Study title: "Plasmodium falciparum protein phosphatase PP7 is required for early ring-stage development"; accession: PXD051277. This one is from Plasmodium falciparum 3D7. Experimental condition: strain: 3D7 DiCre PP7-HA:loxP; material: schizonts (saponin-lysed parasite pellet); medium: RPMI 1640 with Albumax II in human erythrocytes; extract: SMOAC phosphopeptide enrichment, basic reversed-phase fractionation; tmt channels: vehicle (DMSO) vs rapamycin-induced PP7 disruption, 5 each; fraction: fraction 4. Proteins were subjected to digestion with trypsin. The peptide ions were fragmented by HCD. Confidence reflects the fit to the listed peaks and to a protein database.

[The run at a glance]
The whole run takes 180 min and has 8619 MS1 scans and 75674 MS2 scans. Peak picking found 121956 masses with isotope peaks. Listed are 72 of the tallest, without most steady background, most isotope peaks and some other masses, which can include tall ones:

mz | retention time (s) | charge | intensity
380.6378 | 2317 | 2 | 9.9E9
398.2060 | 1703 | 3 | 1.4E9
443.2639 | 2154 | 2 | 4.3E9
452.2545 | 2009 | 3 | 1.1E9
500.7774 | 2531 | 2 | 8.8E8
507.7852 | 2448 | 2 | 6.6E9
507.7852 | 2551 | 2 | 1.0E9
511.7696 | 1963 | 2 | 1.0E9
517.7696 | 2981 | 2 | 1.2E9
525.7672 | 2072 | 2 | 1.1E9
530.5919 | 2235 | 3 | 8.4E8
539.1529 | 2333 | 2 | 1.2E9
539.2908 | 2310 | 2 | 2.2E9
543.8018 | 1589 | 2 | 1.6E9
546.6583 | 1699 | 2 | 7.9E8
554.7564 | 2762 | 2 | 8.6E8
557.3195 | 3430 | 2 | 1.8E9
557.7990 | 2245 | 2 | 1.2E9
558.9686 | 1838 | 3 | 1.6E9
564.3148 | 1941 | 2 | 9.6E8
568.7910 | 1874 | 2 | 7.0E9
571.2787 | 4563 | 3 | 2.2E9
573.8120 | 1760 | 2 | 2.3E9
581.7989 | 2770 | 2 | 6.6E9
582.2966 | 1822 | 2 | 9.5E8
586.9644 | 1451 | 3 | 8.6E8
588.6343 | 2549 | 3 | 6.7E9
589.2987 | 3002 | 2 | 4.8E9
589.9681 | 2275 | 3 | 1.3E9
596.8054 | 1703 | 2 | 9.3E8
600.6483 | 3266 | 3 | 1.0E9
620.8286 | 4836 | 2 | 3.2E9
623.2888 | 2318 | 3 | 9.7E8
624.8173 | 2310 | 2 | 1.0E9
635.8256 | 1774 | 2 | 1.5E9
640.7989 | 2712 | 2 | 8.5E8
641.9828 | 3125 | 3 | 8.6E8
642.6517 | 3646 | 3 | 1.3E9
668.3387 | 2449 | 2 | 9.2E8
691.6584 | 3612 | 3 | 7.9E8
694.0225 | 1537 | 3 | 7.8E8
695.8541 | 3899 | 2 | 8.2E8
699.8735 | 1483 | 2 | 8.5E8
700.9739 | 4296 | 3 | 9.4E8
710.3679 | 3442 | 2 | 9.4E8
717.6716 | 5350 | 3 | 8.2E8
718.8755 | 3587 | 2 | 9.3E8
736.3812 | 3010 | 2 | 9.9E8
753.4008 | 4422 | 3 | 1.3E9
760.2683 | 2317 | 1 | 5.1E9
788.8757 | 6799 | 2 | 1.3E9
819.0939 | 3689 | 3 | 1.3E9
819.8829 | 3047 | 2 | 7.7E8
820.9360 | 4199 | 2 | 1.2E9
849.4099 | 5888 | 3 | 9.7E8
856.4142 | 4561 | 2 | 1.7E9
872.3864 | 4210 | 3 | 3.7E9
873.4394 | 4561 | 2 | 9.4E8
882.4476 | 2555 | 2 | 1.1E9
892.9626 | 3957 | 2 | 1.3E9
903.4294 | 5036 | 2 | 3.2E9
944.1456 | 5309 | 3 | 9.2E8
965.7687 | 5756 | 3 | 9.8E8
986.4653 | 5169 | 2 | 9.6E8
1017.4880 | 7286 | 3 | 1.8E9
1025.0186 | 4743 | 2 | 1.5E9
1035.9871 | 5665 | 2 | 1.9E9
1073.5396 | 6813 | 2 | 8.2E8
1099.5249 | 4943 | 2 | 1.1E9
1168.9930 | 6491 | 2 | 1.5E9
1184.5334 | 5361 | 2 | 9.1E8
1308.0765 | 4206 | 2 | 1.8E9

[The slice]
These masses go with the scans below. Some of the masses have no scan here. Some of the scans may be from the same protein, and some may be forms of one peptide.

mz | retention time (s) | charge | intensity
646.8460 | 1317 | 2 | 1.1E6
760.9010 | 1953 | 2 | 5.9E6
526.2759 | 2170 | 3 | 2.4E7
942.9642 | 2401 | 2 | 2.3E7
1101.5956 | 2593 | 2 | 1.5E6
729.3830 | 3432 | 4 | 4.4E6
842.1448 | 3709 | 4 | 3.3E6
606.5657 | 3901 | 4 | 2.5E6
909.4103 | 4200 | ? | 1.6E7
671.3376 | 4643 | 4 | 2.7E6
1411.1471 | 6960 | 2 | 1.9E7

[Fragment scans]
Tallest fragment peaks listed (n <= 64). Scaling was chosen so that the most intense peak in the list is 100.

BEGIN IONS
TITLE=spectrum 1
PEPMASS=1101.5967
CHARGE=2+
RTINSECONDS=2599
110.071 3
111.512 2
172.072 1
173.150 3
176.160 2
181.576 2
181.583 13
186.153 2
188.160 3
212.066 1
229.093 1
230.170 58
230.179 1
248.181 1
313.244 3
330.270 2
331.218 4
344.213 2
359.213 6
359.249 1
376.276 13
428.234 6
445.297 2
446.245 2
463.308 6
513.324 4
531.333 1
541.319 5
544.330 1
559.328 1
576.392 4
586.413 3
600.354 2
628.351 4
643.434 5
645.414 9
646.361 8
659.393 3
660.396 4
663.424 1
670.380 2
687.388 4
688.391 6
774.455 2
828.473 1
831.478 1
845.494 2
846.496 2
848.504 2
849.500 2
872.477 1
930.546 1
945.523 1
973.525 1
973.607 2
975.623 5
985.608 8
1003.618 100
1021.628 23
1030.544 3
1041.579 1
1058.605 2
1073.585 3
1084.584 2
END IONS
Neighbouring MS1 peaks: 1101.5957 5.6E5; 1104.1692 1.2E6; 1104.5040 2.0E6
Identified fragments: 230.170 -> tag ion; 344.213 -> b1; 359.249 -> y1-NH3; 376.276 -> y1; 544.330 -> b3; 628.351 -> b4-NH3; 831.478 -> b6; 945.523 -> b7
Peptide: [+229.1629]-NISTVSNDIK[+229.1629]S[+79.9663]EK[+229.1629]
Probability: 0.25
From: Putative mitoferrin (PF3D7_0905200, Q8I397), if the peptide is right

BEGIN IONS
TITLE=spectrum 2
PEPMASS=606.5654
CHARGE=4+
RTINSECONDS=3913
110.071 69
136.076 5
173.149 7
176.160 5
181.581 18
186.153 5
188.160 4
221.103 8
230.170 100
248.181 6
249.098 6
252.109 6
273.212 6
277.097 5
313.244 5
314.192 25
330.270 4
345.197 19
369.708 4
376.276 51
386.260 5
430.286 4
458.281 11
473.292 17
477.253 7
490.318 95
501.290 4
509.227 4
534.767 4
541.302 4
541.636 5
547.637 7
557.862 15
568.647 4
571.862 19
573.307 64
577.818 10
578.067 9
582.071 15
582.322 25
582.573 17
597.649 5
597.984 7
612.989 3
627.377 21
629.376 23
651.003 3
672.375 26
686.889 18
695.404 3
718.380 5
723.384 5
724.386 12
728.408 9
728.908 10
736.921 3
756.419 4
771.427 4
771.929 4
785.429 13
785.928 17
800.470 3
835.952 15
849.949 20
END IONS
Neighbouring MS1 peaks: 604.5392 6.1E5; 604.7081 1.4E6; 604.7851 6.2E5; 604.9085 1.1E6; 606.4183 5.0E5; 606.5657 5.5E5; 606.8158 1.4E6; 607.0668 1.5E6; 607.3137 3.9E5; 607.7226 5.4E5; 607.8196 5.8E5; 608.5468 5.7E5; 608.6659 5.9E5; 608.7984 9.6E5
Identified fragments: 110.071 -> imm(H); 230.170 -> tag ion; 252.109 -> HN internal; 314.192 -> y3^2; 345.197 -> b1; 369.708 -> y4-H2O^2; 376.276 -> y1; 430.286 -> a2; 458.281 -> b2; 473.292 -> y2-NH3; 477.253 -> y6-H3PO4^2; 490.318 -> y2; 534.767 -> y7-H3PO4^2; 571.862 -> b6^2; 573.307 -> b3; 582.071 -> prec-H3PO4^4; 582.322 -> prec-H3PO4^4 13C; 582.573 -> prec-H3PO4^4 13C2; 627.377 -> y3; 629.376 -> b7^2; 672.375 -> b4; 686.889 -> b8^2; 728.408 -> b9-H3PO4^2; 728.908 -> b9-H3PO4^2 13C; 756.419 -> y4; 785.429 -> b10-H3PO4^2; 785.928 -> b10-H3PO4^2 13C; 849.949 -> b11-H3PO4^2
Peptide: [+229.1629]-DIDVIK[+229.1629]DDT[+79.9663]NEHNK[+229.1629]
Probability: 0.99
From: Pre-mRNA-splicing factor CWC2, putative (PF3D7_0515000, Q8I3V8)

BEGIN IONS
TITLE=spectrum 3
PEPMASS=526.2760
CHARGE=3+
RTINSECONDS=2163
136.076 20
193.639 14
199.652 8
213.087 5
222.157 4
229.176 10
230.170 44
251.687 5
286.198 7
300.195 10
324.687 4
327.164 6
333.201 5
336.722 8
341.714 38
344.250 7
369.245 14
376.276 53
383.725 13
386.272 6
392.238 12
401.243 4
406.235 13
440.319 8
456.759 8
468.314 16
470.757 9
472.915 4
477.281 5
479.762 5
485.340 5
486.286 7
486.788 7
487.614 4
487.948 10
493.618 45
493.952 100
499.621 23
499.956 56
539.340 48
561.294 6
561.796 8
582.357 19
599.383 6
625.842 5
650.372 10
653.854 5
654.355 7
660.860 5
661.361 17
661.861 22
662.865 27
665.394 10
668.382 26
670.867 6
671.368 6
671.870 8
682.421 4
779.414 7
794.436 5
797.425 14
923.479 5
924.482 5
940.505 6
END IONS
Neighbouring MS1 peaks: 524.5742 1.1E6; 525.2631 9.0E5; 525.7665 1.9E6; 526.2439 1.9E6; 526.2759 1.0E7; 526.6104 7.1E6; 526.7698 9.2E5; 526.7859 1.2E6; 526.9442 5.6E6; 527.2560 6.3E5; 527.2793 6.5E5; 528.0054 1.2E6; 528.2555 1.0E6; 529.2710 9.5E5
Identified fragments: 136.076 -> imm(Y); 193.639 -> b1^2; 230.170 -> tag ion; 300.195 -> b3^2; 341.714 -> b4-H3PO4^2; 376.276 -> y1; 386.272 -> b1; 406.235 -> b5-H3PO4^2; 468.314 -> b2-NH3; 470.757 -> b6-H3PO4^2; 485.340 -> b2; 493.618 -> prec-H3PO4^3; 539.340 -> y2; 582.357 -> b3-NH3; 599.383 -> b3; 650.372 -> y3-H2O; 668.382 -> y3; 682.421 -> b4-H3PO4; 779.414 -> y4-H2O; 797.425 -> y4; 940.505 -> b6-H3PO4
Peptide: [+229.1629]-RVNT[+79.9663]EEYK[+229.1629]
Probability: 0.99
From: Golgi re-assembly stacking protein 2 (PF3D7_1017300.2, Q8IJM6)

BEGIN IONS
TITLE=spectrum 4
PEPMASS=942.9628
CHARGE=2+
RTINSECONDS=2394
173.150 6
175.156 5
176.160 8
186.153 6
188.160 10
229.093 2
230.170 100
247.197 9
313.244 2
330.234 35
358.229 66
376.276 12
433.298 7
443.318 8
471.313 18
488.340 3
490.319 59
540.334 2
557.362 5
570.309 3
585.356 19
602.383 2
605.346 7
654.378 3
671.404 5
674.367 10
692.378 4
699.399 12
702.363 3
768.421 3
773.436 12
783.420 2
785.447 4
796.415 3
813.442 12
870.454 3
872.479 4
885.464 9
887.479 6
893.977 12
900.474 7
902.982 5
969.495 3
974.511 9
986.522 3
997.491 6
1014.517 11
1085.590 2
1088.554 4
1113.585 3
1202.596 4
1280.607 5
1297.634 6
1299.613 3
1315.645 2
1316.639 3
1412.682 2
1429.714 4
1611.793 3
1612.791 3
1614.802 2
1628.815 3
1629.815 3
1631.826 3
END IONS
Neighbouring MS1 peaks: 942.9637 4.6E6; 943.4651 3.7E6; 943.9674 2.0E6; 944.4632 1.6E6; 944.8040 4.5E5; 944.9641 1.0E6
Identified fragments: 229.093 -> NN internal; 230.170 -> tag ion; 330.234 -> a1; 358.229 -> b1; 376.276 -> y1; 433.298 -> y2; 443.318 -> a2; 471.313 -> b2; 490.319 -> y3; 557.362 -> a3; 585.356 -> b3; 605.346 -> y4; 671.404 -> a4; 674.367 -> y5-H3PO4; 699.399 -> b4; 773.436 -> y6-H3PO4; 785.447 -> a5; 796.415 -> b5-NH3; 813.442 -> b5; 872.479 -> a6; 887.479 -> y7-H3PO4; 893.977 -> prec-H3PO4^2; 900.474 -> b6; 974.511 -> y8-H3PO4; 986.522 -> a7; 997.491 -> b7-NH3; 1014.517 -> b7; 1085.590 -> a8; 1088.554 -> y9-H3PO4; 1113.585 -> b8; 1202.596 -> y10-H3PO4; 1297.634 -> b10-H3PO4; 1316.639 -> y11-H3PO4; 1429.714 -> y12-H3PO4
Peptide: [+229.1629]-QLNNNSNVS[+79.9663]DGGK[+229.1629]
Probability: 0.99
From: Pre-mRNA-splicing factor CWC2, putative (PF3D7_0515000, Q8I3V8)

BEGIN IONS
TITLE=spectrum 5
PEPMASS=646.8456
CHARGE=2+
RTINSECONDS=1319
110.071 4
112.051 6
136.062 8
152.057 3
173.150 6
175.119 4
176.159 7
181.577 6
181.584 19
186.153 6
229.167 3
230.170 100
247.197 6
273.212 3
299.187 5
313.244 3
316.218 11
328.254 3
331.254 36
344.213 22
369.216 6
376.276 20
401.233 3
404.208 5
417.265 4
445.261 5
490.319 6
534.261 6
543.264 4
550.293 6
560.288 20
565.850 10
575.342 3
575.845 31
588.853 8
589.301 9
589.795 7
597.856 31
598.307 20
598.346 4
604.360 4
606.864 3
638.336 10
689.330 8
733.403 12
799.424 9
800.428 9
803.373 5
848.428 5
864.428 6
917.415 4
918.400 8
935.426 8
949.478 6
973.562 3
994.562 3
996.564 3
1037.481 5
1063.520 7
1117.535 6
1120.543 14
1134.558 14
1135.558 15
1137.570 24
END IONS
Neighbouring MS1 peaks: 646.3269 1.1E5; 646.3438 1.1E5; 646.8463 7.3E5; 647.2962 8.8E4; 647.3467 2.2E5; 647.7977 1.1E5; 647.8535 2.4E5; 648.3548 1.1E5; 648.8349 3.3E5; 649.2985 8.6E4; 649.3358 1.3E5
Identified fragments: 230.170 -> tag ion; 316.218 -> a1; 344.213 -> b1; 376.276 -> y1; 417.265 -> a2; 445.261 -> b2; 490.319 -> y2; 543.264 -> b3-NH3; 560.288 -> b3; 604.360 -> y3; 638.336 -> prec-NH3^2; 689.330 -> b4; 733.403 -> y4; 803.373 -> b5; 848.428 -> y5; 917.415 -> b6; 949.478 -> y6
Peptide: [+229.1629]-NTDENNK[+229.1629]
Probability: 0.99
From: Pre-mRNA-splicing factor CWC2, putative (PF3D7_0515000, Q8I3V8)

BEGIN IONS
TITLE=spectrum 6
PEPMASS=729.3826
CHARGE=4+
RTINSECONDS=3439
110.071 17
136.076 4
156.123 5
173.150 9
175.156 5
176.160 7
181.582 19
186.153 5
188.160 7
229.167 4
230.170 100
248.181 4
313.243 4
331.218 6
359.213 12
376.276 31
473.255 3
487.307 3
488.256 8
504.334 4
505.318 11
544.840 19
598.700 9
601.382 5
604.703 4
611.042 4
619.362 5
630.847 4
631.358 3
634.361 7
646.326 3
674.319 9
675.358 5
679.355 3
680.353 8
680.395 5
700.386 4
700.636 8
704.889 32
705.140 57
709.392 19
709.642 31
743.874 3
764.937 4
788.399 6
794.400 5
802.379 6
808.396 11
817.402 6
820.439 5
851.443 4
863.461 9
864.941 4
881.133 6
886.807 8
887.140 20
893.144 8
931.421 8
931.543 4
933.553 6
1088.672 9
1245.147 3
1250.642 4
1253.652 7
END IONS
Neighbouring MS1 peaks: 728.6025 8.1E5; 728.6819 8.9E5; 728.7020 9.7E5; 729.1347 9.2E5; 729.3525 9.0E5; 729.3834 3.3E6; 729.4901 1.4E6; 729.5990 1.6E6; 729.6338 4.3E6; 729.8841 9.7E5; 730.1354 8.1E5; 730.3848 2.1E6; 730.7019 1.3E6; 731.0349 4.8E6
Identified fragments: 230.170 -> tag ion; 331.218 -> a1; 359.213 -> b1; 376.276 -> y1; 487.307 -> y2-H2O; 488.256 -> b2; 505.318 -> y2; 544.840 -> y5^2; 601.382 -> y6^2; 634.361 -> y3; 646.326 -> a4; 674.319 -> b4; 679.355 -> b8-H3PO4^2; 704.889 -> prec-H3PO4^4; 705.140 -> prec-H3PO4^4 13C; 743.874 -> b9-H3PO4^2; 764.937 -> y9-H3PO4^2; 802.379 -> b5; 808.396 -> b10-H3PO4^2; 864.941 -> b11-H3PO4^2; 931.421 -> b6; 1088.672 -> y5
Peptide: [+229.1629]-EEGEQEK[+229.1629]S[+79.9663]EELPK[+229.1629]EEK[+229.1629]
Probability: 0.99
From: Pre-mRNA-splicing factor CWC2, putative (PF3D7_0515000, Q8I3V8)

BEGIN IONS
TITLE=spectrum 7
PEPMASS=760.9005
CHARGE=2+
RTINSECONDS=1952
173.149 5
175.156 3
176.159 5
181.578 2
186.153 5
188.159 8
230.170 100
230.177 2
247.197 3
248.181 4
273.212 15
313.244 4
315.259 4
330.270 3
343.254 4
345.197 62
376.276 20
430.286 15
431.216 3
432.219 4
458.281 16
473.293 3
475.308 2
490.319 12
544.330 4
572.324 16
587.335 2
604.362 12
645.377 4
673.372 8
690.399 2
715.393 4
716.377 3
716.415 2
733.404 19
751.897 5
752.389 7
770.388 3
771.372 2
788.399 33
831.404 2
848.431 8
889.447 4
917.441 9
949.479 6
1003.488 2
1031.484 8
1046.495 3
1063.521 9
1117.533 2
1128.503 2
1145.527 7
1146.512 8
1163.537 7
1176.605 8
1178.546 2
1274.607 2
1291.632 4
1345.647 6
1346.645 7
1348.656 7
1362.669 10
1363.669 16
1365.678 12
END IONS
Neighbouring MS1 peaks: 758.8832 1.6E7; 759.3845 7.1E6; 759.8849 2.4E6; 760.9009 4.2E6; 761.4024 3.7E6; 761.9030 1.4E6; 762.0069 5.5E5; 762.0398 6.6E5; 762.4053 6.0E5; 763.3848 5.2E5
Against scan 5, the neutral mass is about 228.11 Da heavier. Recurring here: that scan's y1, y2, y3, y4, y5 and y6. Shifted by that mass: that scan's b1 to 572.324 (b3 here), b2 to 673.372 (b4 here), b3 to 788.399 (b5 here), b4 to 917.441 (b6 here), b5 to 1031.484 (b7 here).
Identified fragments: 230.170 -> tag ion; 345.197 -> b1; 376.276 -> y1; 430.286 -> a2; 458.281 -> b2; 473.293 -> y2-NH3; 490.319 -> y2; 544.330 -> a3; 572.324 -> b3; 587.335 -> y3-NH3; 604.362 -> y3; 645.377 -> a4; 673.372 -> b4; 715.393 -> y4-H2O; 716.377 -> y4-NH3; 733.404 -> y4; 751.897 -> prec-H2O^2; 752.389 -> prec-NH3^2; 770.388 -> b5-H2O; 771.372 -> b5-NH3; 788.399 -> b5; 831.404 -> y5-NH3; 848.431 -> y5; 889.447 -> a6; 917.441 -> b6; 949.479 -> y6; 1003.488 -> a7; 1031.484 -> b7; 1046.495 -> y7-NH3; 1063.521 -> y7; 1117.533 -> a8; 1128.503 -> b8-NH3; 1145.527 -> b8; 1176.605 -> y8
Peptide: [+229.1629]-DINTDENNK[+229.1629]
Probability: 0.99
From: Pre-mRNA-splicing factor CWC2, putative (PF3D7_0515000, Q8I3V8)

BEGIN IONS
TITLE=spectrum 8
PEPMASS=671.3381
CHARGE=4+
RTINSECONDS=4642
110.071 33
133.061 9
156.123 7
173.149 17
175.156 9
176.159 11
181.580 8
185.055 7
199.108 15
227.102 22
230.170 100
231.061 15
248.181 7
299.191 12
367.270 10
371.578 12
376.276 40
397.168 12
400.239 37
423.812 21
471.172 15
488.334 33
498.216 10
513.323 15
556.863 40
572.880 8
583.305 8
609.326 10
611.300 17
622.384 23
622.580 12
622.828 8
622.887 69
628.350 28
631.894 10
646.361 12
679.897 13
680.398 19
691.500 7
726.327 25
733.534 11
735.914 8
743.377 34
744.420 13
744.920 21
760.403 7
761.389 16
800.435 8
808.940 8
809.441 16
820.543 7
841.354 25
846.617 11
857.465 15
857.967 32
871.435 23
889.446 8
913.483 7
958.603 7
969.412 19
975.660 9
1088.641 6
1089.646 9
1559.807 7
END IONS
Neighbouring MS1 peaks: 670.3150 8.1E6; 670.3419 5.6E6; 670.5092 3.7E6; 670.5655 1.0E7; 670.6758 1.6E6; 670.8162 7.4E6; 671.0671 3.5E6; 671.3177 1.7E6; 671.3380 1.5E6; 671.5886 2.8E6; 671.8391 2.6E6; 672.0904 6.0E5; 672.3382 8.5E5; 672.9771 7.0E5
Identified fragments: 110.071 -> imm(H); 199.108 -> PE-CO internal; 227.102 -> PE internal; 230.170 -> tag ion; 231.061 -> DD internal; 367.270 -> y2^2; 371.578 -> y5^3; 376.276 -> y1; 397.168 -> b1; 400.239 -> b2-H3PO4; 423.812 -> y3^2; 471.172 -> PEED internal; 488.334 -> y4^2; 498.216 -> b2; 513.323 -> b3-H3PO4; 556.863 -> y5^2; 583.305 -> a3; 611.300 -> b3; 622.384 -> y6^2; 628.350 -> b4-H3PO4; 679.897 -> y7^2; 680.398 -> y7^2 13C; 726.327 -> b4; 733.534 -> y2; 743.377 -> b5-H3PO4; 744.420 -> y8^2; 744.920 -> y8^2 13C; 808.940 -> y9^2; 809.441 -> y9^2 13C; 841.354 -> b5; 846.617 -> y3; 857.465 -> y10^2; 871.435 -> b6-H3PO4; 969.412 -> b6; 975.660 -> y4
Peptide: [+229.1629]-S[+79.9663]TLDDQPEEDMHEIK[+229.1629]K[+229.1629]
Probability: 0.95
From: Golgi re-assembly stacking protein 2 (PF3D7_1017300.2, Q8IJM6)

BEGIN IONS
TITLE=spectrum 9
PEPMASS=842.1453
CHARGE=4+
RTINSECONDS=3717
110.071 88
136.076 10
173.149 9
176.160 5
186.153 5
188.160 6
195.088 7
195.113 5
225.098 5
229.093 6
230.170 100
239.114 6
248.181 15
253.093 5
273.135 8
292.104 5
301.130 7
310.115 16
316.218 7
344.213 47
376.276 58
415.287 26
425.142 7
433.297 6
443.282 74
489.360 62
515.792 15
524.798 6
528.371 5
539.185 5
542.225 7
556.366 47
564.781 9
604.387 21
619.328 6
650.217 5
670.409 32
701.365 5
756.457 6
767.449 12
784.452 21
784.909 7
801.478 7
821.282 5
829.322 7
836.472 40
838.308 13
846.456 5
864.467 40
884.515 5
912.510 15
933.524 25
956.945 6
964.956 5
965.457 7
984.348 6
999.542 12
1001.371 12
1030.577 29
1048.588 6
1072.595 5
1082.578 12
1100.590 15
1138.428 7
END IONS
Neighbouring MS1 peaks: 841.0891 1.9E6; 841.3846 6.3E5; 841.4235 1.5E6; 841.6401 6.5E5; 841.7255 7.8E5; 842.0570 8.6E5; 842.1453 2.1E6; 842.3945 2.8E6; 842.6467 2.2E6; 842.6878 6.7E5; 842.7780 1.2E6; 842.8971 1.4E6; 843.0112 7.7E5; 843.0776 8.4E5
Identified fragments: 110.071 -> imm(H); 136.076 -> imm(Y); 195.088 -> HG internal; 195.113 -> PP internal; 225.098 -> DH-CO internal; 229.093 -> NN internal; 230.170 -> tag ion; 239.114 -> TH internal; 253.093 -> DH internal; 273.135 -> HY-CO internal; 301.130 -> HY internal; 310.115 -> DHG internal; 316.218 -> a1; 344.213 -> b1; 376.276 -> y1; 415.287 -> a2; 425.142 -> DHGD internal; 443.282 -> b2; 489.360 -> y2; 515.792 -> y7-H3PO4^2; 528.371 -> a3; 556.366 -> b3; 564.781 -> y7^2; 604.387 -> y3; 619.328 -> b9^2; 670.409 -> b4; 756.457 -> a5; 767.449 -> y4; 784.452 -> b5; 836.472 -> y5-H3PO4; 884.515 -> a6; 912.510 -> b6; 933.524 -> y6-H3PO4; 964.956 -> b15^2; 965.457 -> b15^2 13C; 999.542 -> b7; 1030.577 -> y7-H3PO4; 1072.595 -> a8; 1082.578 -> b8-H2O; 1100.590 -> b8
Peptide: [+229.1629]-NVINNQSTHYGNQNDHGDPPS[+79.9663]YDLK[+229.1629]
Probability: 0.99
From: Pre-mRNA-splicing factor CWC2, putative (PF3D7_0515000, Q8I3V8)

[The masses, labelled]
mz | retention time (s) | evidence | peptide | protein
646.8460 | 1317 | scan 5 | [+229.1629]-NTDENNK[+229.1629] | Pre-mRNA-splicing factor CWC2, putative (Q8I3V8)
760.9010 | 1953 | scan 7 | [+229.1629]-DINTDENNK[+229.1629] | Pre-mRNA-splicing factor CWC2, putative (Q8I3V8)
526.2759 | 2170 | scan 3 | [+229.1629]-RVNT[+79.9663]EEYK[+229.1629] | Golgi re-assembly stacking protein 2 (Q8IJM6)
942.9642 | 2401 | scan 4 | [+229.1629]-QLNNNSNVS[+79.9663]DGGK[+229.1629] | Pre-mRNA-splicing factor CWC2, putative (Q8I3V8)
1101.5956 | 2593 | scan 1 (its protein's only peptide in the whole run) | [+229.1629]-NISTVSNDIK[+229.1629]S[+79.9663]EK[+229.1629] (only a guess) | PF3D7_0905200, if the peptide is right (rests on one peptide)
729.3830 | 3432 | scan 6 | [+229.1629]-EEGEQEK[+229.1629]S[+79.9663]EELPK[+229.1629]EEK[+229.1629] | Pre-mRNA-splicing factor CWC2, putative (Q8I3V8)
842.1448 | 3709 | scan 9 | [+229.1629]-NVINNQSTHYGNQNDHGDPPS[+79.9663]YDLK[+229.1629] | Pre-mRNA-splicing factor CWC2, putative (Q8I3V8)
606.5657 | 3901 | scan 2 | [+229.1629]-DIDVIK[+229.1629]DDT[+79.9663]NEHNK[+229.1629] | Pre-mRNA-splicing factor CWC2, putative (Q8I3V8)
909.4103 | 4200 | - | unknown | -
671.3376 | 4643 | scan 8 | [+229.1629]-S[+79.9663]TLDDQPEEDMHEIK[+229.1629]K[+229.1629] | Golgi re-assembly stacking protein 2 (Q8IJM6)
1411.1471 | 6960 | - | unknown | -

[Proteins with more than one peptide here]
- Scans 2, 4, 5, 6, 7 and 9: 6 peptides of Pre-mRNA-splicing factor CWC2, putative (PF3D7_0515000, Q8I3V8). These scans cover residues 48-63, 123-136, 249-273, 397-409 and 424-432 of its 848 residues.
- Scans 3 and 8: 2 peptides of Golgi re-assembly stacking protein 2 (PF3D7_1017300.2, Q8IJM6). These scans cover residues 375-390 and 511-518 of its 583 residues.